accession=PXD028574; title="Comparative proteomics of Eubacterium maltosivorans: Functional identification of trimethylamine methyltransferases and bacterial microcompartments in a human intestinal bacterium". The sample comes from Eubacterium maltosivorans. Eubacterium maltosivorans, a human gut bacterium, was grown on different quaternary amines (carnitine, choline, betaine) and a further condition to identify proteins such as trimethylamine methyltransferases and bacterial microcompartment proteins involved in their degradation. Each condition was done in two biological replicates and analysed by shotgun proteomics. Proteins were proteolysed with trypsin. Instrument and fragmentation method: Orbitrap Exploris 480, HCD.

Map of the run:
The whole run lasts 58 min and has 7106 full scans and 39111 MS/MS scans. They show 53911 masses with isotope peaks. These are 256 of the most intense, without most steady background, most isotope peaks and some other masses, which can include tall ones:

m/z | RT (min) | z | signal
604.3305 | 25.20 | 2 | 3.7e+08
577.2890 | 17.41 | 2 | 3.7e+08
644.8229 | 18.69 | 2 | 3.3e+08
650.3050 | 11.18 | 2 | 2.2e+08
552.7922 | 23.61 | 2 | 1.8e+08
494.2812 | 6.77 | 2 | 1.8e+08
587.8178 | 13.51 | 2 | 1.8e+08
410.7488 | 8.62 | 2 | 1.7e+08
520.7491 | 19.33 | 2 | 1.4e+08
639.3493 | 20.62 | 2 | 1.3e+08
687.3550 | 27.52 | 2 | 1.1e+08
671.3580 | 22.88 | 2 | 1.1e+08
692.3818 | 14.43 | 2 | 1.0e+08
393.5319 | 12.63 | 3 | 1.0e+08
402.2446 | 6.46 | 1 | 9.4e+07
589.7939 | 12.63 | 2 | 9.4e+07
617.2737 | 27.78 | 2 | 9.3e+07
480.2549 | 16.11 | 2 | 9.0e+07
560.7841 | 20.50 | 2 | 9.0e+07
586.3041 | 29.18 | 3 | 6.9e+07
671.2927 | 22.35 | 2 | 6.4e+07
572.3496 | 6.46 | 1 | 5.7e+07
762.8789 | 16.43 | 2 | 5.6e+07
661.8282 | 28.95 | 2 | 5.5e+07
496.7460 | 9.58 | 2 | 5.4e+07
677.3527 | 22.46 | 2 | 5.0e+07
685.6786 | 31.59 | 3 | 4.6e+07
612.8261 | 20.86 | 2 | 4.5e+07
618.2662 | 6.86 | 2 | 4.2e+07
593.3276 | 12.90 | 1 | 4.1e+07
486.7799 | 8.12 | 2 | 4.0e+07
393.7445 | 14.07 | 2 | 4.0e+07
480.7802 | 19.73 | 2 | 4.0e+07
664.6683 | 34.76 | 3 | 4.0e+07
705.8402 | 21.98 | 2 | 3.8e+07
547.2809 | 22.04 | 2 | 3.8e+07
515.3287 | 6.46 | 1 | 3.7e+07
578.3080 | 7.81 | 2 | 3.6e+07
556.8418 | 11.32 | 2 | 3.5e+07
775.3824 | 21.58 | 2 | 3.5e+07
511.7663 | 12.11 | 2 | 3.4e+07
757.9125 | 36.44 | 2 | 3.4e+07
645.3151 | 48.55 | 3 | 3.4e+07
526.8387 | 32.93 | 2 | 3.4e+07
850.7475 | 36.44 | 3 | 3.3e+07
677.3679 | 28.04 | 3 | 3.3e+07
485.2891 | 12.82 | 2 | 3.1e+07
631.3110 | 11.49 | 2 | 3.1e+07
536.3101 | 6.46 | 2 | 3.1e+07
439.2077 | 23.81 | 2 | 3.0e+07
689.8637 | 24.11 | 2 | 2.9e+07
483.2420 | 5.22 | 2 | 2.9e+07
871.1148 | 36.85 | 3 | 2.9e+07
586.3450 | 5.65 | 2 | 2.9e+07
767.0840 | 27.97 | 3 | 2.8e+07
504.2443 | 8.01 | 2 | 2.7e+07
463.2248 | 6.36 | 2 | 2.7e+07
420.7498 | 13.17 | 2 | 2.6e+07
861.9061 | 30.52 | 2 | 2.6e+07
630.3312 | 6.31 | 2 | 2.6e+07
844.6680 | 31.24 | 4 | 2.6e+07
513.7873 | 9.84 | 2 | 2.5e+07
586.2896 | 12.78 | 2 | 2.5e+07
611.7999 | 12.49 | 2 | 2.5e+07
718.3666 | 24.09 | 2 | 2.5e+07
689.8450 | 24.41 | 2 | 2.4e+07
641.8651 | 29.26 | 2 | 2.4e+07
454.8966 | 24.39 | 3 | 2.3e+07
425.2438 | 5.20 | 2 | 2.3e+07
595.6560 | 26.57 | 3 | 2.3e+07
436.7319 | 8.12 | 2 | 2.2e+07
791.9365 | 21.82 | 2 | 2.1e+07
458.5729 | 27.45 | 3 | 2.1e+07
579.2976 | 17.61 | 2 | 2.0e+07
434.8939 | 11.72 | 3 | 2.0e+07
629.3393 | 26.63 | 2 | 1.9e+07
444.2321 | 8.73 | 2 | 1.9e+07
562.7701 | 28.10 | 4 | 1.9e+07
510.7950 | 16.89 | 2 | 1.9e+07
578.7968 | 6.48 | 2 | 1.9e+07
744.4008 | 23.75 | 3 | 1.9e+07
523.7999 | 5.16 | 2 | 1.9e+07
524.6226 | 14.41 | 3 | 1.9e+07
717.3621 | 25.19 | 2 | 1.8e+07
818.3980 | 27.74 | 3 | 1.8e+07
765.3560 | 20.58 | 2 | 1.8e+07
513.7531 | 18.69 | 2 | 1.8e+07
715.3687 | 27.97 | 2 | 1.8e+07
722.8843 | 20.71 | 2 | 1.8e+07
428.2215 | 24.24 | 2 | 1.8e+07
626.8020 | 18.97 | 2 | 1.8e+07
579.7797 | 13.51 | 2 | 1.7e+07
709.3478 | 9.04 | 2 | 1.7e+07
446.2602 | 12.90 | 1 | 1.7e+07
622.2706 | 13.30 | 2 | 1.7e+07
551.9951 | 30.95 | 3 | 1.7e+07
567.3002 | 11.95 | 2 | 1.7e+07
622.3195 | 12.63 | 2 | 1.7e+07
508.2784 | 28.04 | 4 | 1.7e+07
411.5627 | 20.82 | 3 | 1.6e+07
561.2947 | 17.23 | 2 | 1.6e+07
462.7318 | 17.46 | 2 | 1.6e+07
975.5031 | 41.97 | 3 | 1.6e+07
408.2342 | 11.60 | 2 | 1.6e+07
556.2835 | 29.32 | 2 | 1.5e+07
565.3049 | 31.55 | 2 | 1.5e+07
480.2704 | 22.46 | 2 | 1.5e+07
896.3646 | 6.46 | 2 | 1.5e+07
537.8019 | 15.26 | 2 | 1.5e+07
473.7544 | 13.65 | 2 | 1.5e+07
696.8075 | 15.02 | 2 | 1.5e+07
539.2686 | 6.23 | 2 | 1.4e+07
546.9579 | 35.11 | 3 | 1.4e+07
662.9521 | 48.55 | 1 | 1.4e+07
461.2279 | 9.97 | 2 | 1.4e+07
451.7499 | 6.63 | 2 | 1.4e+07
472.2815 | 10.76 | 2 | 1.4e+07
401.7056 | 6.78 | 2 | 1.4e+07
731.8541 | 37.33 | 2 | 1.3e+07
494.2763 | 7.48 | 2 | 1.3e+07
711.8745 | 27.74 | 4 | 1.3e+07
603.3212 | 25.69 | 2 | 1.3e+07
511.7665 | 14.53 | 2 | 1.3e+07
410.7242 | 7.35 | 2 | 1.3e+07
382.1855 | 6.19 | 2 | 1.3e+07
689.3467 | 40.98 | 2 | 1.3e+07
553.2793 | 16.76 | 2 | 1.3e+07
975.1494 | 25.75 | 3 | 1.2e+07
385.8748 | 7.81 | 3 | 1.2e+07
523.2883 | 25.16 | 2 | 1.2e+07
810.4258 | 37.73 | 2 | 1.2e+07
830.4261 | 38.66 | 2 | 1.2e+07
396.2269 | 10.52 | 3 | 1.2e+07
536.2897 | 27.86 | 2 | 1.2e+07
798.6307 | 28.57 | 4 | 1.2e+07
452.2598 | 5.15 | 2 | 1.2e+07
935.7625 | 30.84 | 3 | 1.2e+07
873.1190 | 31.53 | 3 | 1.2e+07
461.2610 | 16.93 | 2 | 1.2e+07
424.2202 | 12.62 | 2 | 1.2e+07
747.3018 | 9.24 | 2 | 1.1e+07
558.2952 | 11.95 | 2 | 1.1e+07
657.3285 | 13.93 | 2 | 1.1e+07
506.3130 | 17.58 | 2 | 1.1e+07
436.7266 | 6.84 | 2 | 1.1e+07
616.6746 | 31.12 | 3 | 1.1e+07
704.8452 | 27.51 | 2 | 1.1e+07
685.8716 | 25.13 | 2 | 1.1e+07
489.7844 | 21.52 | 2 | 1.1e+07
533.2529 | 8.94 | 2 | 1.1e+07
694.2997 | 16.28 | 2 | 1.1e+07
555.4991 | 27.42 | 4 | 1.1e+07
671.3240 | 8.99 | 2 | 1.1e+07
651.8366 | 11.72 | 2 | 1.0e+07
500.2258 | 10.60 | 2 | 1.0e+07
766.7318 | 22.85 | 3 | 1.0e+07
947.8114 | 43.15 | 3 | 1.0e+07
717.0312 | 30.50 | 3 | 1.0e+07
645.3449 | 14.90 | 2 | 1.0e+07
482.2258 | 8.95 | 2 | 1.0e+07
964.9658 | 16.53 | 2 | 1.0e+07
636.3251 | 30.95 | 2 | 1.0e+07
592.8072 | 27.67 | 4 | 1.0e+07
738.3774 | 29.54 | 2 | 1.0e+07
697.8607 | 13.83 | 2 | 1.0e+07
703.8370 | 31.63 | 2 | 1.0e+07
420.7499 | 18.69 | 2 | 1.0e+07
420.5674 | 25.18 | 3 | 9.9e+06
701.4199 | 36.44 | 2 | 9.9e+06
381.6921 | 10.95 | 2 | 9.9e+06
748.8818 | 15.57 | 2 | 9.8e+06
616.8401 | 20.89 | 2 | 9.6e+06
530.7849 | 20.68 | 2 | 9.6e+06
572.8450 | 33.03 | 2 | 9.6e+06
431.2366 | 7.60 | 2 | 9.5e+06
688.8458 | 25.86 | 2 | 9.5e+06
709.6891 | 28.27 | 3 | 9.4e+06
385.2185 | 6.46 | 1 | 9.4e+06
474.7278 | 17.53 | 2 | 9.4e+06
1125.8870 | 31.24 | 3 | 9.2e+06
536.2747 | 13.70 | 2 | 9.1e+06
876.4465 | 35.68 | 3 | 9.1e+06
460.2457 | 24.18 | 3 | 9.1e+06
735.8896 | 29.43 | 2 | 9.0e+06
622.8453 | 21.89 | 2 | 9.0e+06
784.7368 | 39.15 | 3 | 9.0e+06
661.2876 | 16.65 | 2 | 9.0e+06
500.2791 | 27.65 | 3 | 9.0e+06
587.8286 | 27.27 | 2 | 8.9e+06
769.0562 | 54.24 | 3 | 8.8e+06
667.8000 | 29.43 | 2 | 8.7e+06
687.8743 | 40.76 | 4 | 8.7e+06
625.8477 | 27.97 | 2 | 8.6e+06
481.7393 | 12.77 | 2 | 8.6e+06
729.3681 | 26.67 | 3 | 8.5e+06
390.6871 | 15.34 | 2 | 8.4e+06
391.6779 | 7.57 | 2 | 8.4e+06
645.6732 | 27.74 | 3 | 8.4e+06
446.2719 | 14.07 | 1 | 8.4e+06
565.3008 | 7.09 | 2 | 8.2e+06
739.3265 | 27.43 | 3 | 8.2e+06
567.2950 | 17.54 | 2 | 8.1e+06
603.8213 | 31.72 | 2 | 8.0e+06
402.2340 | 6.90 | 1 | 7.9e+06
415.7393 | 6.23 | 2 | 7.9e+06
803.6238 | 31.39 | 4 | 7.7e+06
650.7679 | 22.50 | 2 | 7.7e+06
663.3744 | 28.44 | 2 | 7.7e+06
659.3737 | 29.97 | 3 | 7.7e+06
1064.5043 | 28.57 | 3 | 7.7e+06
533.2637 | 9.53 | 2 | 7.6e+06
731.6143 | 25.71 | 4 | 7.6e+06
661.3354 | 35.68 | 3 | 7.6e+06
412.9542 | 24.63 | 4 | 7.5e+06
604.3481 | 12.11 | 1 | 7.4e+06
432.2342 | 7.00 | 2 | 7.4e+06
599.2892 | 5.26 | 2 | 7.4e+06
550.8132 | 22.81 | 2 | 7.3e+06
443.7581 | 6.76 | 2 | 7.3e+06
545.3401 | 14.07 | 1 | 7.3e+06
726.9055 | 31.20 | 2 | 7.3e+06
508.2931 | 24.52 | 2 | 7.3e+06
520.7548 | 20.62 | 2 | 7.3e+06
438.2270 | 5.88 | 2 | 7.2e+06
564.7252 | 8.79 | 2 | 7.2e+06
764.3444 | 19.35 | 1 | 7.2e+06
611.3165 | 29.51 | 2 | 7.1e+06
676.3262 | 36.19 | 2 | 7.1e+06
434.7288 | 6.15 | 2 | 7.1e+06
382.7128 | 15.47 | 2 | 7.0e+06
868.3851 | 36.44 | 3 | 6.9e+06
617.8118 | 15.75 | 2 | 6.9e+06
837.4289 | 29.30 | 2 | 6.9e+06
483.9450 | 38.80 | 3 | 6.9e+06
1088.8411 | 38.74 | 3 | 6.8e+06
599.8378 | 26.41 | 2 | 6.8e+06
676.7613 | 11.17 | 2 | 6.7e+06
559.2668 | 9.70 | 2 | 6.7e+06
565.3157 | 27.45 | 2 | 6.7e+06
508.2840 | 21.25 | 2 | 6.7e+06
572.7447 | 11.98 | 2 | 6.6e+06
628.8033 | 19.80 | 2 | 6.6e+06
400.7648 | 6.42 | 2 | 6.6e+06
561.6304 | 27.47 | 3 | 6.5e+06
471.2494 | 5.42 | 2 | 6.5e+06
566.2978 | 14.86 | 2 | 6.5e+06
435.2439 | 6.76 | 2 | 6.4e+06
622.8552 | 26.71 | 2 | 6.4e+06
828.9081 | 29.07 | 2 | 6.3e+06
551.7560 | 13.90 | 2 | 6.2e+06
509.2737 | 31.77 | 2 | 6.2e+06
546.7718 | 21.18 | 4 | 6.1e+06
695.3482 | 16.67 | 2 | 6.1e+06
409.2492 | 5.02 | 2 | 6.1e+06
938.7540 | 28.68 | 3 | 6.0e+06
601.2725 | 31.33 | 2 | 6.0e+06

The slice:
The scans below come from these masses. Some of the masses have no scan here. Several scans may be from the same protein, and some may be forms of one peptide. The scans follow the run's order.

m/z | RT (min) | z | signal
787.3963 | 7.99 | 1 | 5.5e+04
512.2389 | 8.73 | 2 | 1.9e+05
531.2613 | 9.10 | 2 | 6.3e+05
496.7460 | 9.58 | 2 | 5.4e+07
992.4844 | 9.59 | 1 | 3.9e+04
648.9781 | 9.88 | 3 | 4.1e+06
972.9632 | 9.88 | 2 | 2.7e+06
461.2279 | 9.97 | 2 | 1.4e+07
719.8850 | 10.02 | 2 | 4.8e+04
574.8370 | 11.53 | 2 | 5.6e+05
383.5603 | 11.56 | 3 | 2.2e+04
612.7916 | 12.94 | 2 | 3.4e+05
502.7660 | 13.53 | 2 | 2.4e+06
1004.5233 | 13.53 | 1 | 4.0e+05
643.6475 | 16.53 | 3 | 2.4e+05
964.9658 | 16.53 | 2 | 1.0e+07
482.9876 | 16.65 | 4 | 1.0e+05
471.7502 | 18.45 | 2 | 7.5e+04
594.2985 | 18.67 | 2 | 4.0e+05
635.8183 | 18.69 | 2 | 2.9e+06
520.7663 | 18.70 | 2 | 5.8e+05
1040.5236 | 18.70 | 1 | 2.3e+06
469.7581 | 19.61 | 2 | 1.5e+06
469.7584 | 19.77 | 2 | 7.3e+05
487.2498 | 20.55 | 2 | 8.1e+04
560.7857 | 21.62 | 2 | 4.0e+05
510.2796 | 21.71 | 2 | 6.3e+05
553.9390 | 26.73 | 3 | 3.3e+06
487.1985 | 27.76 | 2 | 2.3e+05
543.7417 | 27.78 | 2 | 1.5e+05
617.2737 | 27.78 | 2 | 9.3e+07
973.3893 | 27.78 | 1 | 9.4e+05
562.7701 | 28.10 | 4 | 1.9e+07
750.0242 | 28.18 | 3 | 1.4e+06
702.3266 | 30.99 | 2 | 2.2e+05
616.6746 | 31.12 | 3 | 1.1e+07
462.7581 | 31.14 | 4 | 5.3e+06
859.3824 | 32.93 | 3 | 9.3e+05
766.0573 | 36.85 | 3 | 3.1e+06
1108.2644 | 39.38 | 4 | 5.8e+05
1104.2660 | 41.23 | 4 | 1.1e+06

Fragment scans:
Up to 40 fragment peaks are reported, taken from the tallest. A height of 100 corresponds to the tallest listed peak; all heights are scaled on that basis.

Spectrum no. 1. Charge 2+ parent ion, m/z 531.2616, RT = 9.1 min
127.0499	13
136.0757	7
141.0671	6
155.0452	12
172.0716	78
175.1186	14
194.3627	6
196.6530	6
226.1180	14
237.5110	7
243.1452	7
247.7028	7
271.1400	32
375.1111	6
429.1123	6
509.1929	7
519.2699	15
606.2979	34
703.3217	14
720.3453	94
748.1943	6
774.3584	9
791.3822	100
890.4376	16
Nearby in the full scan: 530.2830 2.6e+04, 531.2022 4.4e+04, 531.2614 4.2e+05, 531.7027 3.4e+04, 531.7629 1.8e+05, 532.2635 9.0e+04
Peak identities:
y1 +R	175.1186
y4 +MNV	519.2699
y5 +S	606.2979
y6 +N	720.3453
y7 +A	791.3822
b2 +GN	172.0716
b3 +V	271.1400
y6-NH3	703.3217
y7-NH3	774.3584
b2-NH3	155.0452
a3	243.1452
Putative peptide: GNVANSMNVR [confident]
From: Trimethylamine methyltransferase (CPZ25_013865, A0A4P9C9U6)

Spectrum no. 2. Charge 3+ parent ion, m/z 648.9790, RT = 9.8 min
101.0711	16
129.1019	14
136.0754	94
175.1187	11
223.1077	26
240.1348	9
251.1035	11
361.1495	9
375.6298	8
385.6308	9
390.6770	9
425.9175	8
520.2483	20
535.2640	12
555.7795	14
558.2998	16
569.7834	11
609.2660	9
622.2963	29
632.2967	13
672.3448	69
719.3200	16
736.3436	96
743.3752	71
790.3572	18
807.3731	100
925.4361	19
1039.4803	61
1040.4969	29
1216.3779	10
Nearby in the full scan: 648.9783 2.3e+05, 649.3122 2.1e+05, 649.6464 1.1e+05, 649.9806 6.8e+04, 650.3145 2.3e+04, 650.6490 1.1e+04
Peak identities:
y1 +R	175.1187
y4 +M[+15.9949]NV	535.2640
y5 +S	622.2963
y6 +N	736.3436
y7 +A	807.3731
b2 +YS	251.1035
b8	925.4361
b9 +N	1039.4803
b9 2+	520.2483
b10 2+ +V	569.7834
y5-CH4SO	558.2998
y6-CH4SO	672.3448
y6-NH3	719.3200
y7-CH4SO	743.3752
y7-NH3	790.3572
b3-H2O	361.1495
a2	223.1077
immonium Q	101.0711
immonium Y	136.0754
Putative peptide: YSQKPTYGNVANSM[+15.9949]NVR [confident]
From: Trimethylamine methyltransferase (CPZ25_013865, A0A4P9C9U6)

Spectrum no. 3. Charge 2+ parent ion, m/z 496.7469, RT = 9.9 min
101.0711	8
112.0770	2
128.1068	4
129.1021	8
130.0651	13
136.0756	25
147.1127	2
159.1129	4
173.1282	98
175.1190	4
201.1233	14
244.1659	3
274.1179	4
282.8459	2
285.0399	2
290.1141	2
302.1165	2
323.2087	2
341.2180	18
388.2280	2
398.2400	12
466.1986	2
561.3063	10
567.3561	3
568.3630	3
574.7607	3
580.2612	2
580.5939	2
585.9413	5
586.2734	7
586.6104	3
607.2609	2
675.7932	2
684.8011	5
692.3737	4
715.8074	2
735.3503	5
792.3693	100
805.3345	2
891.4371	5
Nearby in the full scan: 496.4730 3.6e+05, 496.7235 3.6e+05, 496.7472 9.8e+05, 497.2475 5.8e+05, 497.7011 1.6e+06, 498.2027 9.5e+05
Peak identities:
y1 +K	147.1127
y2 +P	244.1659
y3 +P	341.2180
y4 +G	398.2400
y5 +Y	561.3063
y6 +C[+71.0371]	735.3503
y7 +G	792.3693
y8 +V	891.4371
b2 +TV	201.1233
y1-H2O	129.1021
y3-H2O	323.2087
a2	173.1282
immonium Y	136.0756
Putative peptide: TVGC[+71.0371]YGPPK [probable]
From: Trimethylamine methyltransferase (CPZ25_013865, A0A4P9C9U6)

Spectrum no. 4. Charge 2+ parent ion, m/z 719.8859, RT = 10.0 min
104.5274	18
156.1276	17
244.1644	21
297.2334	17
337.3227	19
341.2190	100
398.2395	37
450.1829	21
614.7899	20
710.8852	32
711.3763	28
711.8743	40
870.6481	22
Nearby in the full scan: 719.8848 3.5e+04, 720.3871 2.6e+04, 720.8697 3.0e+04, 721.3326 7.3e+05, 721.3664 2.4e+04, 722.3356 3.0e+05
Peak identities:
y2 +PK	244.1644
y3 +P	341.2190
y4 +G	398.2395
Putative peptide: YKPKTVGCYGPPK picked at isotope +1 [possible]
From: Trimethylamine methyltransferase (CPZ25_013865, A0A4P9C9U6), if the peptide is right

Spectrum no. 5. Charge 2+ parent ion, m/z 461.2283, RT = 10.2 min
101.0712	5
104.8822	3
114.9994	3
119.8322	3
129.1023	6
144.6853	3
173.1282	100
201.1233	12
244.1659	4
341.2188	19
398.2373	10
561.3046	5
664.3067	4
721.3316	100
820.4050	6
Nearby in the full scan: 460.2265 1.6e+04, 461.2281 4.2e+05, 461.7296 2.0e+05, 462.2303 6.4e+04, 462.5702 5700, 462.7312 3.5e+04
Relative to scan 3, this peptide measures about 71.04 Da lighter. The peaks in common include scan 3's b2, y2, y3, y4 and y5. Moved by the same mass: that scan's y6 to 664.3067, y7 to 721.3316, y8 to 820.4050.
Peak identities:
y2 +PK	244.1659
y3 +P	341.2188
y4 +G	398.2373
y5 +Y	561.3046
y6 +C	664.3067
y7 +G	721.3316
y8 +V	820.4050
b2 +TV	201.1233
y1-H2O	129.1023
a2	173.1282
Putative peptide: TVGCYGPPK [confident]
From: Trimethylamine methyltransferase (CPZ25_013865, A0A4P9C9U6)

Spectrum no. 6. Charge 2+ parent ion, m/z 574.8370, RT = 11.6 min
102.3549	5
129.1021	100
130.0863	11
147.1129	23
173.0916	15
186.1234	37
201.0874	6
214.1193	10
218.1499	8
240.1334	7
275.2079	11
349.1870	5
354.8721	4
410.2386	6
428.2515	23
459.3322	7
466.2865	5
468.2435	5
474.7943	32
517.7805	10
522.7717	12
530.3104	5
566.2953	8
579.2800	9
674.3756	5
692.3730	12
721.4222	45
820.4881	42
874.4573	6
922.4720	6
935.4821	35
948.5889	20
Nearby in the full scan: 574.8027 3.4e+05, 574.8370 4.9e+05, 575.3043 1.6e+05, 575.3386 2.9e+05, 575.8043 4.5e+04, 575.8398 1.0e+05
Peak identities:
y1 +K	147.1129
y2 +K	275.2079
y4 +AI	459.3322
y6 +FD	721.4222
y7 +V	820.4881
y8 +K	948.5889
y8 2+	474.7943
b2 +AE	201.0874
b4 +KV	428.2515
b8	874.4573
y1-H2O	129.1021
y1-NH3	130.0863
y8-NH3 2+	466.2865
y9-H2O 2+	530.3104
b4-H2O	410.2386
a2	173.0916
Putative peptide: AEKVFDAIKK [confident]
From: Trimethylamine methyltransferase (CPZ25_013865, A0A4P9C9U6)

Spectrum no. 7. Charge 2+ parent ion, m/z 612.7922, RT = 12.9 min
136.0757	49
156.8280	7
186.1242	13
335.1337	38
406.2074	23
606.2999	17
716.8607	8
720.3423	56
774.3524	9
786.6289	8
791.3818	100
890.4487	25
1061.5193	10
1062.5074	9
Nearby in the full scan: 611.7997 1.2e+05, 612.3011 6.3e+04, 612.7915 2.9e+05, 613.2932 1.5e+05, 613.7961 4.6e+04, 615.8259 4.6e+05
Against scan 1, this peptide measures about 163.06 Da heavier. The peaks in common include that scan's y5, y6 and y7. Shifted by that mass: that scan's b2 to 335.1337 (b3 here).
Peak identities:
y5	606.2999
y6 +N	720.3423
y7 +A	791.3818
y8 +V	890.4487
y10 +GN	1061.5193
b3 +YGN	335.1337
y7-NH3	774.3524
immonium Y	136.0757
Putative peptide: YGNVANSMNVR [confident]
From: Trimethylamine methyltransferase (CPZ25_013865, A0A4P9C9U6)

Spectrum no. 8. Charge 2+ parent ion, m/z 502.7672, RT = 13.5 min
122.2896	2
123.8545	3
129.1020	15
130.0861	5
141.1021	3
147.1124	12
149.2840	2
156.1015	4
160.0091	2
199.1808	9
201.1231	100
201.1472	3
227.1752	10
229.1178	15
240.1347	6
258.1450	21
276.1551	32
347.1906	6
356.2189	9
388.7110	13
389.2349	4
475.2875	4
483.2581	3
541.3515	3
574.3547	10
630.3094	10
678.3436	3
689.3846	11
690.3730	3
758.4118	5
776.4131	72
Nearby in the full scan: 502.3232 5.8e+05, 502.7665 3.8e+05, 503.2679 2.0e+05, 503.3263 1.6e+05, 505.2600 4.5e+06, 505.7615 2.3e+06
Peak identities:
y1 +K	147.1124
y2 +E	276.1551
y3 +A	347.1906
y4 +K	475.2875
y5 +V	574.3547
y6 +D	689.3846
y7 +S	776.4131
y7 2+	388.7110
b2 +DI	229.1178
y1-H2O	129.1020
y1-NH3	130.0861
y2-H2O	258.1450
a2	201.1231
Putative peptide: DISDVKAEK [confident]
From: Trimethylamine methyltransferase (CPZ25_013865, A0A4P9C9U6)

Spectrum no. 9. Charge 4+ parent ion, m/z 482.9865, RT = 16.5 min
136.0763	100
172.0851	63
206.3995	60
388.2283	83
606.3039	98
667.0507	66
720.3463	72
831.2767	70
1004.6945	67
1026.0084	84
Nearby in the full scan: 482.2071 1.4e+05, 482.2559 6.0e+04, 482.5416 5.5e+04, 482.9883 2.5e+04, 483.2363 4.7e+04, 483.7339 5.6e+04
Peak identities:
y3 +NVR	388.2283
y5 +SM	606.3039
y6 +N	720.3463
immonium Y	136.0763
Putative peptide: YSQKPTYGNVANSMNVR [possible]
From: Trimethylamine methyltransferase (CPZ25_013865, A0A4P9C9U6), if the peptide is right

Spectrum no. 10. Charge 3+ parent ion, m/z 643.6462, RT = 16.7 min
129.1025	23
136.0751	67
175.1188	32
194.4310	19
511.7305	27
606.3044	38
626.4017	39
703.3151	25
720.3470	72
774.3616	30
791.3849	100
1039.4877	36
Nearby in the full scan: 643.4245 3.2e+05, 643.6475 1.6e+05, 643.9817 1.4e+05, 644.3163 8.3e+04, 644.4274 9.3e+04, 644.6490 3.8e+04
Compared with scan 2, the neutral mass is about 16.00 Da lighter. Shared peaks include scan 2's b9 and y1. Moved by the same mass: that scan's y5 to 606.3044, y6 to 720.3470, y7 to 791.3849.
Peak identities:
y1 +R	175.1188
y5	606.3044
y6 +N	720.3470
y7 +A	791.3849
b9	1039.4877
y6-NH3	703.3151
y7-NH3	774.3616
b9-NH3 2+	511.7305
immonium Y	136.0751
Putative peptide: YSQKPTYGNVANSMNVR [probable]
From: Trimethylamine methyltransferase (CPZ25_013865, A0A4P9C9U6)

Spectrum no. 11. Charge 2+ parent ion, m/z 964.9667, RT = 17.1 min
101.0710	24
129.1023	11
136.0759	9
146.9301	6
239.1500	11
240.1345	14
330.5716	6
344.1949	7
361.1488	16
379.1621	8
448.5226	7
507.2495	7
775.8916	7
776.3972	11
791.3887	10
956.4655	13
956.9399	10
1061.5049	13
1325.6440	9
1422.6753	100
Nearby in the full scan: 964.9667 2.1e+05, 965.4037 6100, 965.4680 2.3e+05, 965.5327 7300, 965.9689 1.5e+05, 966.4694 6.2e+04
Peak identities:
y7	791.3887
y10 +GNV	1061.5049
y12 +TY	1325.6440
y13 +P	1422.6753
y14 2+ +K	775.8916
b3 +YSQ	379.1621
b4 +K	507.2495
b3-H2O	361.1488
precursor-NH3 2+	956.4655
int SQK	344.1949
immonium Q	101.0710
immonium Y	136.0759
y14 2+ 13C	776.3972
Putative peptide: YSQKPTYGNVANSMNVR [probable]
From: Trimethylamine methyltransferase (CPZ25_013865, A0A4P9C9U6)

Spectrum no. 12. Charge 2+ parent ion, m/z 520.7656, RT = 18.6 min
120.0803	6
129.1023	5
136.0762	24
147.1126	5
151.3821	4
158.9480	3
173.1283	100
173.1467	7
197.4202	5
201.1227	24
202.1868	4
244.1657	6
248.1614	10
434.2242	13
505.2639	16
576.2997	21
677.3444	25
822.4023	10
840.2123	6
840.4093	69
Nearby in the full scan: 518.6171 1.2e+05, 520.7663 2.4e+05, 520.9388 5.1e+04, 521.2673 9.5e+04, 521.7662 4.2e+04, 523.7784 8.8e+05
Peak identities:
y1 +K	147.1126
y2 +T	248.1614
y4 +GE	434.2242
y5 +A	505.2639
y6 +A	576.2997
y7 +T	677.3444
y8 +Y	840.4093
b2 +TV	201.1227
y1-H2O	129.1023
y8-H2O	822.4023
a2	173.1283
immonium Y	136.0762
Putative peptide: TVYTAAGETK [confident]
From: Trimethylamine methyltransferase (CPZ25_013865, A0A4P9C9U6)

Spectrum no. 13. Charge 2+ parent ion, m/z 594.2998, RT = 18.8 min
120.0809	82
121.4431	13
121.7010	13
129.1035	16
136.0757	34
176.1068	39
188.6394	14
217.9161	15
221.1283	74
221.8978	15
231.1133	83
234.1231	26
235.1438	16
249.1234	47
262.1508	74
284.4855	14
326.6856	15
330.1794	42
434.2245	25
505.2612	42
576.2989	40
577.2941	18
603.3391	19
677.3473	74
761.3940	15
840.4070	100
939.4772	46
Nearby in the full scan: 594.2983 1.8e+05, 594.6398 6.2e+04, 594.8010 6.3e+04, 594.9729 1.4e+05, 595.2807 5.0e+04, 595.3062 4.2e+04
Against scan 12, the neutral mass is about 147.07 Da heavier. The two peak together, so the shorter may have broken off the longer in the ion source. Recurring here: scan 12's y4, y5, y6, y7 and y8.
Peak identities:
y4	434.2245
y5 +A	505.2612
y6 +A	576.2989
y7 +T	677.3473
y8 +Y	840.4070
y9 +V	939.4772
b2 +FT	249.1234
y1-H2O	129.1035
b2-H2O	231.1133
b3-H2O	330.1794
a2	221.1283
immonium F	120.0809
immonium Y	136.0757
Putative peptide: FTVYTAAGETK [confident]
From: Trimethylamine methyltransferase (CPZ25_013865, A0A4P9C9U6)

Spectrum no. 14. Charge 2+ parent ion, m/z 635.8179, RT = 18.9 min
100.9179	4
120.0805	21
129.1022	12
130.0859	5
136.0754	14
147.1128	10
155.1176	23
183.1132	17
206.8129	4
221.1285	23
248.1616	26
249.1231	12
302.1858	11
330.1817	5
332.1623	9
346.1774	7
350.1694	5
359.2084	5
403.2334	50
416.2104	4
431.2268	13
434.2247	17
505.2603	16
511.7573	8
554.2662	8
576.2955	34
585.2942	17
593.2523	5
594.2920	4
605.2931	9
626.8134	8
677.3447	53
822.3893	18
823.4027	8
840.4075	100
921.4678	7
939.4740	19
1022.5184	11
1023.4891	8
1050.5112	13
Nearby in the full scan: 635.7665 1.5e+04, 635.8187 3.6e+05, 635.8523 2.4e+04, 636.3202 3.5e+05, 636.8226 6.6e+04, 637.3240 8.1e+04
Against scan 13, the neutral mass is about 83.04 Da heavier. The two peak together, so the shorter may have broken off the longer in the ion source. Recurring here: scan 13's y4, y5, y6, y7, y8 and y9. Moved by the same mass: scan 13's b2 to 332.1623 (b3 here).
Peak identities:
y1 +K	147.1128
y2 +T	248.1616
y4 +GE	434.2247
y5 +A	505.2603
y6 +A	576.2955
y7 +T	677.3447
y8 +Y	840.4075
y9 +V	939.4740
y10 +T[-18.0106]	1022.5184
y10 2+	511.7573
y11 2+ +F	585.2942
b2 +TF	249.1231
b3 +T[-18.0106]	332.1623
b4 +V	431.2268
b5 +Y	594.2920
b10	1023.4891
y1-H2O	129.1022
y1-NH3	130.0859
y4-H2O	416.2104
y8-H2O	822.3893
y9-H2O	921.4678
a2	221.1285
a4	403.2334
precursor-H2O 2+	626.8134
int T[-18.0106]V-CO	155.1176
int T[-18.0106]V	183.1132
int FT[-18.0106]V	330.1817
int T[-18.0106]VY	346.1774
immonium F	120.0805
immonium Y	136.0754
Putative peptide: TFT[-18.0106]VYTAAGETK [likely]
From: Trimethylamine methyltransferase (CPZ25_013865, A0A4P9C9U6), if the peptide is right

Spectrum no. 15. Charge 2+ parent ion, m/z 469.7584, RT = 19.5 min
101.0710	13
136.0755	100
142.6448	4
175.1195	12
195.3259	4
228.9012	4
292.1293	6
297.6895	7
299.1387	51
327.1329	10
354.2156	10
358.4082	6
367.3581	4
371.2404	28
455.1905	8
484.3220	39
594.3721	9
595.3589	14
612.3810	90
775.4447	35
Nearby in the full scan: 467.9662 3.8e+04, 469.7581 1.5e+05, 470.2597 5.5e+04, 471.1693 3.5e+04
Peak identities:
y1 +R	175.1195
y3 +PV	371.2404
y4 +L	484.3220
y5 +Q	612.3810
y6 +Y	775.4447
b2 +YY	327.1329
b3 +Q	455.1905
y3-NH3	354.2156
y5-NH3	595.3589
a2	299.1387
int YQ	292.1293
immonium Q	101.0710
immonium Y	136.0755
Putative peptide: YYQLPVR [likely]; alternatively YYQIPVR [unlikely]
From: Trimethylamine methyltransferase (CPZ25_013865, A0A4P9C9U6)

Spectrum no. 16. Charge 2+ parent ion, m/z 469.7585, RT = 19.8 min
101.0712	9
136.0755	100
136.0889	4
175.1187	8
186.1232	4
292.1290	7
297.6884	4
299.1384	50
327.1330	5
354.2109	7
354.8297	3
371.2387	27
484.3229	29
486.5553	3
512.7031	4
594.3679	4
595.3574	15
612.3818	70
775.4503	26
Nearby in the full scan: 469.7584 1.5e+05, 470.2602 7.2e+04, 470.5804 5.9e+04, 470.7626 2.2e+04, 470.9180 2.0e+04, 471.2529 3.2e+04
Peak identities:
y1 +R	175.1187
y3 +PV	371.2387
y4 +L	484.3229
y5 +Q	612.3818
y6 +Y	775.4503
b2 +YY	327.1330
y3-NH3	354.2109
y5-NH3	595.3574
a2	299.1384
int YQ	292.1290
immonium Q	101.0712
immonium Y	136.0755
Putative peptide: YYQLPVR [likely]; alternatively YYQIPVR [unlikely]
From: Trimethylamine methyltransferase (CPZ25_013865, A0A4P9C9U6)

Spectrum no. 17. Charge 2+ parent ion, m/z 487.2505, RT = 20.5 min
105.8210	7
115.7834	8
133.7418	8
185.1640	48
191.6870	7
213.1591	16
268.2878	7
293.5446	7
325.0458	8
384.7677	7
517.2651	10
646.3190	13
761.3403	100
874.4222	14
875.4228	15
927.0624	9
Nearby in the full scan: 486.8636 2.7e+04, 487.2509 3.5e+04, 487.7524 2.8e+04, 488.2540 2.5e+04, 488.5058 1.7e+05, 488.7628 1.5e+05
Peak identities:
y4	517.2651
y5 +E	646.3190
y6 +D	761.3403
y7 +L	874.4222
b2 +VL	213.1591
a2	185.1640
y7 13C	875.4228
Putative peptide: VLDEEVNR [confident]
From: Trimethylamine methyltransferase (CPZ25_013865, A0A4P9C9U6)

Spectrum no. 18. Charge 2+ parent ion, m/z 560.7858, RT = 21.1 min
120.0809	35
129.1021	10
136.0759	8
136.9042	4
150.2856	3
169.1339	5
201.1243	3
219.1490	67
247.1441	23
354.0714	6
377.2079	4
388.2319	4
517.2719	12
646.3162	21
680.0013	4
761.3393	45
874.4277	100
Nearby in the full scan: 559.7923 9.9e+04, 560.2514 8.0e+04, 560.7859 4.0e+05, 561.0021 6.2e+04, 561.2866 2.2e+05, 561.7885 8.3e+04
Against scan 17, the neutral mass is about 147.07 Da heavier. Shared peaks include scan 17's y4, y5, y6 and y7.
Peak identities:
y3 +VNR	388.2319
y4 +E	517.2719
y5 +E	646.3162
y6 +D	761.3393
y7 +L	874.4277
b2 +FV	247.1441
a2	219.1490
immonium F	120.0809
Putative peptide: FVLDEEVNR [confident]
From: Trimethylamine methyltransferase (CPZ25_013865, A0A4P9C9U6)

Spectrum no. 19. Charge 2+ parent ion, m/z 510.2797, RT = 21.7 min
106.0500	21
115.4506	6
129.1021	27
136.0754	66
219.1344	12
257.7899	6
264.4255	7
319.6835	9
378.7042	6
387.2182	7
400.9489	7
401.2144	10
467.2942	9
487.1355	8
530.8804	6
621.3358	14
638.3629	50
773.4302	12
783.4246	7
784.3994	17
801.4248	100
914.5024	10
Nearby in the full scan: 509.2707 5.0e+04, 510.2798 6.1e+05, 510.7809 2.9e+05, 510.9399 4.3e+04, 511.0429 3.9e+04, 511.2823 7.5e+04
Peak identities:
y1 +S	106.0500
y2 +L	219.1344
b5	467.2942
b7 +GN	638.3629
b7 2+	319.6835
b8 +Y	801.4248
b8 2+	401.2144
b9 +L	914.5024
b7-NH3	621.3358
b8-H2O	783.4246
b8-NH3	784.3994
a8	773.4302
immonium Y	136.0754
Putative peptide: KAGPLGNYLS [likely]
From: Trimethylamine methyltransferase (CPZ25_013865, A0A4P9C9U6), if the peptide is right

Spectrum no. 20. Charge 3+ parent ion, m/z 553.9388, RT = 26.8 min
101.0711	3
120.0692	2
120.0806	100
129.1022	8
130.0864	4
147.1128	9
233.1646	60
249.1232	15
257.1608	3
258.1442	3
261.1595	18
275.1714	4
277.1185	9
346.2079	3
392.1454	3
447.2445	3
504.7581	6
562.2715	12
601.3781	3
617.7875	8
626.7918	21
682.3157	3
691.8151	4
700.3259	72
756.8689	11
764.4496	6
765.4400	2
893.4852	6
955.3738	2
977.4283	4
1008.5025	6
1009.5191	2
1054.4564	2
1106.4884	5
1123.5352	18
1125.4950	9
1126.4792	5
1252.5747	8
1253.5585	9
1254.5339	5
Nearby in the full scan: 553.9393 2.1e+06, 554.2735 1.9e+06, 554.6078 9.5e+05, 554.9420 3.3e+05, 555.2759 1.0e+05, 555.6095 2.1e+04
Peak identities:
y1 +K	147.1128
y2 +Q	275.1714
y3 +A	346.2079
y5 +RV	601.3781
y7 +EY	893.4852
y7 2+	447.2445
y8 +D	1008.5025
y8 2+	504.7581
y9 +D	1123.5352
y9 2+	562.2715
y10 +E	1252.5747
y10 2+	626.7918
y11 2+ +F	700.3259
y12 2+ +L	756.8689
b2 +FL	261.1595
y1-H2O	129.1022
y1-NH3	130.0864
y2-H2O	257.1608
y2-NH3	258.1442
y10-H2O 2+	617.7875
y11-NH3 2+	691.8151
a2	233.1646
int FE-CO	249.1232
int FE	277.1185
int FED	392.1454
immonium Q	101.0711
immonium F	120.0806
Putative peptide: FLFEDDEYRVAQK [confident]
From: Trimethylamine methyltransferase (CPZ25_013865, A0A4P9C9U6)

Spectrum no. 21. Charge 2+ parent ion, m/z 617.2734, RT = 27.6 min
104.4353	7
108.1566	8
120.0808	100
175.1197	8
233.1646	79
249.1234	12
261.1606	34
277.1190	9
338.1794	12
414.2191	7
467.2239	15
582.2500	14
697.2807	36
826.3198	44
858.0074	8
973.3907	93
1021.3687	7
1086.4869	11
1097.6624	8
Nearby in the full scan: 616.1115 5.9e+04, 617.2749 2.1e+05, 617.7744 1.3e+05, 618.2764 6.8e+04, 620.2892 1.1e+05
Relative to scan 20, the neutral mass is about 426.26 Da lighter. The peaks in common include that scan's b2. Shifted by that mass: scan 20's y5 to 175.1197 (y1 here), y7 to 467.2239 (y3 here), y8 to 582.2500 (y4 here), y9 to 697.2807 (y5 here), y10 to 826.3198 (y6 here).
Peak identities:
y1 +R	175.1197
y2 +Y	338.1794
y3 +E	467.2239
y4 +D	582.2500
y5 +D	697.2807
y6 +E	826.3198
y7 +F	973.3907
y8 +L	1086.4869
b2 +FL	261.1606
a2	233.1646
int FE-CO	249.1234
int FE	277.1190
immonium F	120.0808
Putative peptide: FLFEDDEYR [confident]
From: Trimethylamine methyltransferase (CPZ25_013865, A0A4P9C9U6)

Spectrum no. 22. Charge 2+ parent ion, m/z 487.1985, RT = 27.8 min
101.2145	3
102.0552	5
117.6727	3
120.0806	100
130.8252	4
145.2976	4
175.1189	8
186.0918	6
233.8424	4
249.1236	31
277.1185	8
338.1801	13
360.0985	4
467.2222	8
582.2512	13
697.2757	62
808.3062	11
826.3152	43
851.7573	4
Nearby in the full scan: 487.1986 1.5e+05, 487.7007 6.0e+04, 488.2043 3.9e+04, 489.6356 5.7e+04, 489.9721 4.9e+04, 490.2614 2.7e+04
Relative to scan 21, this peptide measures about 260.15 Da lighter. The two peak together, so the shorter may have broken off the longer in the ion source. The peaks in common include scan 21's y1, y2, y3, y4, y5 and y6.
Peak identities:
y1 +R	175.1189
y2 +Y	338.1801
y3 +E	467.2222
y4 +D	582.2512
y5 +D	697.2757
y6 +E	826.3152
b2 +FE	277.1185
y6-H2O	808.3062
a2	249.1236
immonium E	102.0552
immonium F	120.0806
Putative peptide: FEDDEYR [confident]
From: Trimethylamine methyltransferase (CPZ25_013865, A0A4P9C9U6)

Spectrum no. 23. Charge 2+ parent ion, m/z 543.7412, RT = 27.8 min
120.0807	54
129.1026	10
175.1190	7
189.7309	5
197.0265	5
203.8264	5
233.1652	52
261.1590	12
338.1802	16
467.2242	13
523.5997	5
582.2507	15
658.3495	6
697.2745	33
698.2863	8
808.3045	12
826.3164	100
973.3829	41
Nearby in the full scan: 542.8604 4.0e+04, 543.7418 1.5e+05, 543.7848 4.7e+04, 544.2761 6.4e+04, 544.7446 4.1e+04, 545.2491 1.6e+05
Compared with scan 22, this peptide measures about 113.09 Da heavier. The two peak together, so the shorter may have broken off the longer in the ion source. Recurring here: scan 22's y1, y2, y3, y4, y5 and y6.
Peak identities:
y1 +R	175.1190
y2 +Y	338.1802
y3 +E	467.2242
y4 +D	582.2507
y5 +D	697.2745
y6 +E	826.3164
y7 +F	973.3829
b2 +LF	261.1590
y6-H2O	808.3045
a2	233.1652
immonium F	120.0807
Putative peptide: LFEDDEYR [confident]
From: Trimethylamine methyltransferase (CPZ25_013865, A0A4P9C9U6)

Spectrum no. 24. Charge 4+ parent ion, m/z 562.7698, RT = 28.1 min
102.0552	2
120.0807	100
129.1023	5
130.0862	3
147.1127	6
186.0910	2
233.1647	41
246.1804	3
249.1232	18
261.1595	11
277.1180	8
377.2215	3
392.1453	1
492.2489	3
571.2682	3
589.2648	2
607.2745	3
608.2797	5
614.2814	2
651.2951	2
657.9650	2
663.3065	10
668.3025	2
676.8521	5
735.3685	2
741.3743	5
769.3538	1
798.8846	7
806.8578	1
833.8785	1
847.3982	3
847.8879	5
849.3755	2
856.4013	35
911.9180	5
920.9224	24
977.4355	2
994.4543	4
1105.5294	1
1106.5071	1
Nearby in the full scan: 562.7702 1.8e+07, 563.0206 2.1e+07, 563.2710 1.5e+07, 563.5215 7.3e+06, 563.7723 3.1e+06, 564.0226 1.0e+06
Relative to scan 20, this peptide measures about 588.26 Da heavier. Recurring here: that scan's b2 and y1. Shifted by that mass, divided by the ion's charge: scan 20's y7 2+ to 741.3743 (y12 2+ here), y8 2+ to 798.8846 (y13 2+ here), y9 2+ to 856.4013 (y14 2+ here), y10 2+ to 920.9224 (y15 2+ here), y11 2+ to 994.4543 (y16 2+ here).
Peak identities:
y1 +K	147.1127
y2 +V	246.1804
y3 +M	377.2215
y4 +D	492.2489
y5 +D	607.2745
y6 +K	735.3685
y11 2+	676.8521
y12 2+ +E	741.3743
y13 2+ +D	798.8846
y14 2+ +D	856.4013
y14 3+	571.2682
y15 2+ +E	920.9224
y15 3+	614.2814
y16 2+ +F	994.4543
y16 3+	663.3065
b2 +FL	261.1595
b16 3+	668.3025
y1-H2O	129.1023
y1-NH3	130.0862
y5-H2O	589.2648
y14-H2O 2+	847.3982
y14-NH3 2+	847.8879
y15-H2O 2+	911.9180
a2	233.1647
int FE-CO	249.1232
int FE	277.1180
int FED	392.1453
immonium E	102.0552
immonium F	120.0807
Putative peptide: FLFEDDEYRVAQKDDMVK [confident]
From: Trimethylamine methyltransferase (CPZ25_013865, A0A4P9C9U6)

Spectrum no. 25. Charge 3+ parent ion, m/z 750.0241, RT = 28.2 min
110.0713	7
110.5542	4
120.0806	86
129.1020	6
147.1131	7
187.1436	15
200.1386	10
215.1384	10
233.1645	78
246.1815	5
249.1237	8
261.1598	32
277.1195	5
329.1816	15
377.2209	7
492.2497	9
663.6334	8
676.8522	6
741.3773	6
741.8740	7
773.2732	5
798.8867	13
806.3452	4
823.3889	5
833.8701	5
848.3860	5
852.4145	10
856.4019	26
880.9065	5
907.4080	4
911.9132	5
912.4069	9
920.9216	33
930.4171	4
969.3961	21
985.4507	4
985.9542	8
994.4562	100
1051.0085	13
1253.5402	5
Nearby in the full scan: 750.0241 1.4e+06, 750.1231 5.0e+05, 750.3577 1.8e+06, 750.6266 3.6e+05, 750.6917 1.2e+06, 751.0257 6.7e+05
Same neutral mass as scan 24, at another charge and at about the same time. The peaks in common include that scan's y3, y4, y11 2+, y12 2+, y13 2+, y14 2+, y15 2+ and y16 2+.
Peak identities:
y1 +K	147.1131
y2 +V	246.1815
y3 +M	377.2209
y4 +D	492.2497
y11 2+	676.8522
y12 2+ +E	741.3773
y13 2+ +D	798.8867
y14 2+ +D	856.4019
y15 2+ +E	920.9216
y16 2+ +F	994.4562
y17 2+ +L	1051.0085
b2 +FL	261.1598
y1-H2O	129.1020
y15-H2O 2+	911.9132
y15-NH3 2+	912.4069
y16-H2O 2+	985.4507
y16-NH3 2+	985.9542
a2	233.1645
int FE-CO	249.1237
int FE	277.1195
immonium F	120.0806
y12 2+ 13C	741.8740
Putative peptide: FLFEDDEYRVAQKDDMVK [confident]
From: Trimethylamine methyltransferase (CPZ25_013865, A0A4P9C9U6)

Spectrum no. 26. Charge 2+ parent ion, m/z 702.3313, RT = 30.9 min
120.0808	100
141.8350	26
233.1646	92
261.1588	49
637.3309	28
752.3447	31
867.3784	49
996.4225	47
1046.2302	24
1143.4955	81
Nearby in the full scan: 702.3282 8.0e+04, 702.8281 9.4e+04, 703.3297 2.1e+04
Against scan 21, this peptide measures about 170.12 Da heavier. Recurring here: that scan's b2. Shifted by that mass: that scan's y3 to 637.3309 (y5 here), y5 to 867.3784 (y7 here), y6 to 996.4225 (y8 here), y7 to 1143.4955 (y9 here).
Peak identities:
y5	637.3309
y6 +D	752.3447
y7 +D	867.3784
y8 +E	996.4225
y9 +F	1143.4955
b2 +FL	261.1588
a2	233.1646
immonium F	120.0808
Putative peptide: FLFEDDEYRVA [probable]
From: Trimethylamine methyltransferase (CPZ25_013865, A0A4P9C9U6)

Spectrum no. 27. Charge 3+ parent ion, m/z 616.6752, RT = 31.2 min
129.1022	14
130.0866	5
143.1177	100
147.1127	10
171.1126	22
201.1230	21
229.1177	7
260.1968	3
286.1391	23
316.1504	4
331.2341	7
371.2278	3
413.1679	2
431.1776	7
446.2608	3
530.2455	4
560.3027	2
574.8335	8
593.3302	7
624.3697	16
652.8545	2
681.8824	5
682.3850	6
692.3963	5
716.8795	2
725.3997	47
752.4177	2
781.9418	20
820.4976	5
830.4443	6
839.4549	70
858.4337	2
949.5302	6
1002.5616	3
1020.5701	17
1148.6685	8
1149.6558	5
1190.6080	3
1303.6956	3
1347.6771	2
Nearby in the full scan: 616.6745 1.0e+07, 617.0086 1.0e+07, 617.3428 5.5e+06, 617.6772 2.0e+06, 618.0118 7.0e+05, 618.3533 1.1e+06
Peak identities:
y1 +K	147.1127
y2 +I	260.1968
y3 +A	331.2341
y4 +D	446.2608
y5 +F	593.3302
y6 +V	692.3963
y7 +K	820.4976
y8 +E	949.5302
y9 +A	1020.5701
y10 +K	1148.6685
y10 2+	574.8335
y11 2+ +V	624.3697
y12 2+ +D	681.8824
y13 2+ +S	725.3997
y14 2+ +I	781.9418
y15 2+ +D	839.4549
b2 +GI	171.1126
b3 +D	286.1391
y1-H2O	129.1022
y1-NH3	130.0866
y9-H2O	1002.5616
y13-NH3 2+	716.8795
y15-H2O 2+	830.4443
a2	143.1177
int IS	201.1230
int ID	229.1177
int DIS	316.1504
int DISD	431.1776
y12 2+ 13C	682.3850
Putative peptide: GIDISDVKAEKVFDAIK [confident]
From: Trimethylamine methyltransferase (CPZ25_013865, A0A4P9C9U6)

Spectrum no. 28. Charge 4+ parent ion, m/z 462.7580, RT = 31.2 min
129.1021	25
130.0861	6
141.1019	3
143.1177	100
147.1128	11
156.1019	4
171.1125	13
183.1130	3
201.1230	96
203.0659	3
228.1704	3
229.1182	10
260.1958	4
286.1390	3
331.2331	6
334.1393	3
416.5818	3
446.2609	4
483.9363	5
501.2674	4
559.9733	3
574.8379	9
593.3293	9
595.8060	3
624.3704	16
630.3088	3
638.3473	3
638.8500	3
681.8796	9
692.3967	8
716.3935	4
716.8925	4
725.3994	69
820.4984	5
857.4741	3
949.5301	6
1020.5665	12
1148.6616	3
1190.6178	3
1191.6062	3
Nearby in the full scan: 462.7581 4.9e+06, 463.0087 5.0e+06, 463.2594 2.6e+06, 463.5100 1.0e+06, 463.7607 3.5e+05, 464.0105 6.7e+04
Same neutral mass as scan 27, in a different charge state and at about the same time. The peaks in common include that scan's y7, y8, y9, y10, y10 2+, y11 2+, y12 2+ and y13 2+.
Peak identities:
y1 +K	147.1128
y2 +I	260.1958
y3 +A	331.2331
y4 +D	446.2609
y5 +F	593.3293
y6 +V	692.3967
y7 +K	820.4984
y8 +E	949.5301
y9 +A	1020.5665
y10 +K	1148.6616
y10 2+	574.8379
y11 2+ +V	624.3704
y11 3+	416.5818
y12 2+ +D	681.8796
y13 2+ +S	725.3994
y13 3+	483.9363
y15 3+ +DI	559.9733
b2 +GI	171.1125
b3 +D	286.1390
y1-H2O	129.1021
y1-NH3	130.0861
y13-H2O 2+	716.3935
y13-NH3 2+	716.8925
a2	143.1177
int IS-H2O	183.1130
int IS	201.1230
int SD	203.0659
int VK	228.1704
int ID	229.1182
int FDA	334.1393
Putative peptide: GIDISDVKAEKVFDAIK [confident]
From: Trimethylamine methyltransferase (CPZ25_013865, A0A4P9C9U6)

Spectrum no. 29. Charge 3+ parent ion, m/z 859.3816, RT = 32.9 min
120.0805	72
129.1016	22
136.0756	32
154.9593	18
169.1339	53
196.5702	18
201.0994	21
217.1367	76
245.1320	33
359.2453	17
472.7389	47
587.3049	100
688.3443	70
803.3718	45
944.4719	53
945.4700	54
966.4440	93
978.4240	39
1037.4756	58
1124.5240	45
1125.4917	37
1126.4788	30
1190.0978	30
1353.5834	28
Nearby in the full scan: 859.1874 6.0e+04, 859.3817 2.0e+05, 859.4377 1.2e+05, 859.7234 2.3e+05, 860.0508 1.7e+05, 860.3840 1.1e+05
Peak identities:
y5	587.3049
y6 +T	688.3443
y7 +D	803.3718
y8 +Y	966.4440
y9 +A	1037.4756
y10 +S	1124.5240
b2 +LM	245.1320
b9	978.4240
b10 +F	1125.4917
y1-H2O	129.1016
a2	217.1367
immonium F	120.0805
immonium Y	136.0756
Putative peptide: LMDTSDVTDFVNNSAYDTPDLDK [probable]
From: Trimethylamine methyltransferase (CPZ25_013865, A0A4P9C9U6)

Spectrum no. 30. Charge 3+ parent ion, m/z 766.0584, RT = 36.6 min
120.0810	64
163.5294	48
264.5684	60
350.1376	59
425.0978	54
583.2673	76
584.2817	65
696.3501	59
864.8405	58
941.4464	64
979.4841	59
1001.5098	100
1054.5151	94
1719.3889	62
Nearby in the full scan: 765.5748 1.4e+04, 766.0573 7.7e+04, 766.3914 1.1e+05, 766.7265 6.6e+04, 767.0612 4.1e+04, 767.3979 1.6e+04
Peak identities:
y5	583.2673
y6 +L	696.3501
y9 +AYA	1001.5098
b3 +SDF	350.1376
b9	941.4464
b10 +I	1054.5151
immonium F	120.0810
Putative peptide: SDFVLNHAGILQAYALGSYEK [probable]
From: Trimethylamine methyltransferase (CPZ25_013865, A0A4P9C9U6)

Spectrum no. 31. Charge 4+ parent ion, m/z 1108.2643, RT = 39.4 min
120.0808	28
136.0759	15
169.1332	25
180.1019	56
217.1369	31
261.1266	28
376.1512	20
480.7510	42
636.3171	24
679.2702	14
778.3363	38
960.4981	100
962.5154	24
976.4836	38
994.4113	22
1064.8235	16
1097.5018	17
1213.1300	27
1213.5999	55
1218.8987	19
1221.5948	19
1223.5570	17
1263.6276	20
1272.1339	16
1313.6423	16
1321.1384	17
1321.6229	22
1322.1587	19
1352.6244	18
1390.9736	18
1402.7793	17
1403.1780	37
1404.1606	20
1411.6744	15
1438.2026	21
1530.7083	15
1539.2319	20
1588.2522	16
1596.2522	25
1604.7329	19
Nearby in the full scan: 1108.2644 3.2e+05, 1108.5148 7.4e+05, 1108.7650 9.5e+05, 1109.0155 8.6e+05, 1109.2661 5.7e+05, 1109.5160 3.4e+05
Peak identities:
y5	636.3171
y8 +PQV	960.4981
y8 2+	480.7510
y20 2+	1213.1300
y21 2+ +T	1263.6276
y22 2+ +D	1321.1384
y24 2+ +AY	1438.2026
b2 +LM[+15.9949]	261.1266
b3 +D	376.1512
b6 +TSD	679.2702
b7 +V	778.3363
b9 +TD	994.4113
b36 3+	1390.9736
immonium F	120.0808
immonium Y	136.0759
Putative peptide: LM[+15.9949]DTSDVTDFVNNSAYDTPDLDKTKEDFYLPQVAMC[+71.0371]LK [unlikely]
From: Trimethylamine methyltransferase (CPZ25_013865, A0A4P9C9U6), if the peptide is right

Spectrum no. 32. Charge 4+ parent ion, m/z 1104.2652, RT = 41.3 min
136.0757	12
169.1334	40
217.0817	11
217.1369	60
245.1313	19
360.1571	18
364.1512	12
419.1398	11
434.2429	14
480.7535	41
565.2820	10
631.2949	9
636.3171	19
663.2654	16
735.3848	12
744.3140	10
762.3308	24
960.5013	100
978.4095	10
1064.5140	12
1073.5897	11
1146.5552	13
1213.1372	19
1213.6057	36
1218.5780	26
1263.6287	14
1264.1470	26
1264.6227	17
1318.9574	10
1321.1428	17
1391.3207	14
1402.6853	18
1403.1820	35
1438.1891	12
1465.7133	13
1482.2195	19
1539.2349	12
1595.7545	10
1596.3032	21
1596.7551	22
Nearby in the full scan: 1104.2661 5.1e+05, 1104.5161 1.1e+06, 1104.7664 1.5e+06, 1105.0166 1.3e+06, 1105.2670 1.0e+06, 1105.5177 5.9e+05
Peak identities:
y3 +C[+71.0371]LK	434.2429
y4 +M	565.2820
y5 +A	636.3171
y6 +V	735.3848
y8 +PQ	960.5013
y8 2+	480.7535
y9 +L	1073.5897
y21 2+	1263.6287
y22 2+ +D	1321.1428
y23 2+ +Y	1402.6853
y24 2+ +A	1438.1891
y27 2+ +NNS	1595.7545
b2 +LM	245.1313
b3 +D	360.1571
b6 +TSD	663.2654
b7 +V	762.3308
b9 +TD	978.4095
b7-H2O	744.3140
a2	217.1369
int DT	217.0817
int TDF	364.1512
int DTSD	419.1398
immonium Y	136.0757
y23 2+ 13C	1403.1820
Putative peptide: LMDTSDVTDFVNNSAYDTPDLDKTKEDFYLPQVAMC[+71.0371]LK [possible]
From: Trimethylamine methyltransferase (CPZ25_013865, A0A4P9C9U6), if the peptide is right

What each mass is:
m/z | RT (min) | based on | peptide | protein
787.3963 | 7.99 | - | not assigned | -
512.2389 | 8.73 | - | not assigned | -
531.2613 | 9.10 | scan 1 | GNVANSMNVR | Trimethylamine methyltransferase (A0A4P9C9U6)
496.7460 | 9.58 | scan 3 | TVGC[+71.0371]YGPPK | Trimethylamine methyltransferase (A0A4P9C9U6)
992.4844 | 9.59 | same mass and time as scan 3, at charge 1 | TVGC[+71.0371]YGPPK | Trimethylamine methyltransferase (A0A4P9C9U6)
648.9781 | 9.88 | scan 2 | YSQKPTYGNVANSM[+15.9949]NVR | Trimethylamine methyltransferase (A0A4P9C9U6)
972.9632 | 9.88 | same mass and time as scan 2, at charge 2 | YSQKPTYGNVANSM[+15.9949]NVR | Trimethylamine methyltransferase (A0A4P9C9U6)
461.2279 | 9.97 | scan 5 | TVGCYGPPK | Trimethylamine methyltransferase (A0A4P9C9U6)
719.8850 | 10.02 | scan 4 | YKPKTVGCYGPPK picked at isotope +1 (only a guess) | Trimethylamine methyltransferase (A0A4P9C9U6), if the peptide is right
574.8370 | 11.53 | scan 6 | AEKVFDAIKK | Trimethylamine methyltransferase (A0A4P9C9U6)
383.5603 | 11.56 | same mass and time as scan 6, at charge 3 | AEKVFDAIKK | Trimethylamine methyltransferase (A0A4P9C9U6)
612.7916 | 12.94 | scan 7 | YGNVANSMNVR | Trimethylamine methyltransferase (A0A4P9C9U6)
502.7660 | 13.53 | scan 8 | DISDVKAEK | Trimethylamine methyltransferase (A0A4P9C9U6)
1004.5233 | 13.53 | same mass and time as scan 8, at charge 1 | DISDVKAEK | Trimethylamine methyltransferase (A0A4P9C9U6)
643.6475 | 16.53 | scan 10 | YSQKPTYGNVANSMNVR | Trimethylamine methyltransferase (A0A4P9C9U6)
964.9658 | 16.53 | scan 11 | YSQKPTYGNVANSMNVR | Trimethylamine methyltransferase (A0A4P9C9U6)
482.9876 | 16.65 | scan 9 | YSQKPTYGNVANSMNVR (uncertain) | Trimethylamine methyltransferase (A0A4P9C9U6), if the peptide is right
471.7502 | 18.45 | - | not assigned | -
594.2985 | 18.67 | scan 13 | FTVYTAAGETK | Trimethylamine methyltransferase (A0A4P9C9U6)
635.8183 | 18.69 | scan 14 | TFT[-18.0106]VYTAAGETK (uncertain) | Trimethylamine methyltransferase (A0A4P9C9U6), if the peptide is right
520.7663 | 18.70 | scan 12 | TVYTAAGETK | Trimethylamine methyltransferase (A0A4P9C9U6)
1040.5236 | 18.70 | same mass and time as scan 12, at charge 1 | TVYTAAGETK | Trimethylamine methyltransferase (A0A4P9C9U6)
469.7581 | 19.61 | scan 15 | YYQLPVR (I or L uncertain) | Trimethylamine methyltransferase (A0A4P9C9U6)
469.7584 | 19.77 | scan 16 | YYQLPVR (I or L uncertain) | Trimethylamine methyltransferase (A0A4P9C9U6)
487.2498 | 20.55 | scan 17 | VLDEEVNR | Trimethylamine methyltransferase (A0A4P9C9U6)
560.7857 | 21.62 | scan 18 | FVLDEEVNR | Trimethylamine methyltransferase (A0A4P9C9U6)
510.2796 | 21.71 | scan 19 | KAGPLGNYLS (uncertain) | Trimethylamine methyltransferase (A0A4P9C9U6), if the peptide is right
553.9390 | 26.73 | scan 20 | FLFEDDEYRVAQK | Trimethylamine methyltransferase (A0A4P9C9U6)
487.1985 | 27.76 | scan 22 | FEDDEYR | Trimethylamine methyltransferase (A0A4P9C9U6)
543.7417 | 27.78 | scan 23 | LFEDDEYR | Trimethylamine methyltransferase (A0A4P9C9U6)
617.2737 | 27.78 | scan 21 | FLFEDDEYR | Trimethylamine methyltransferase (A0A4P9C9U6)
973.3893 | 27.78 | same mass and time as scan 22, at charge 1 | FEDDEYR | Trimethylamine methyltransferase (A0A4P9C9U6)
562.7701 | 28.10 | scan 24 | FLFEDDEYRVAQKDDMVK | Trimethylamine methyltransferase (A0A4P9C9U6)
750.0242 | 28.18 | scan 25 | FLFEDDEYRVAQKDDMVK | Trimethylamine methyltransferase (A0A4P9C9U6)
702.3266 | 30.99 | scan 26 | FLFEDDEYRVA | Trimethylamine methyltransferase (A0A4P9C9U6)
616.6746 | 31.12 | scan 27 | GIDISDVKAEKVFDAIK | Trimethylamine methyltransferase (A0A4P9C9U6)
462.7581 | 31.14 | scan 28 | GIDISDVKAEKVFDAIK | Trimethylamine methyltransferase (A0A4P9C9U6)
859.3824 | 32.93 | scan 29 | LMDTSDVTDFVNNSAYDTPDLDK | Trimethylamine methyltransferase (A0A4P9C9U6)
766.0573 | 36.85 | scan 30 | SDFVLNHAGILQAYALGSYEK | Trimethylamine methyltransferase (A0A4P9C9U6)
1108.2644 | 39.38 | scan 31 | LM[+15.9949]DTSDVTDFVNNSAYDTPDLDKTKEDFYLPQVAMC[+71.0371]LK (only a guess) | Trimethylamine methyltransferase (A0A4P9C9U6), if the peptide is right
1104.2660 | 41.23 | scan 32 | LMDTSDVTDFVNNSAYDTPDLDKTKEDFYLPQVAMC[+71.0371]LK (only a guess) | Trimethylamine methyltransferase (A0A4P9C9U6), if the peptide is right

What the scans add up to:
- Scans 1, 2, 3, 5, 6, 7, 8, 10, 11, 12, 13, 15, 16, 17, 18, 20, 21, 22, 23, 24, 25, 26, 27, 28, 29 and 30: 20 peptides of Trimethylamine methyltransferase (CPZ25_013865, A0A4P9C9U6). These scans cover residues 74-84, 93-119, 123-145, 161-177, 313-319, 350-379 and 387-404 of its 485 residues. Scans 4, 9, 14, 19, 31 and 32 may belong here too.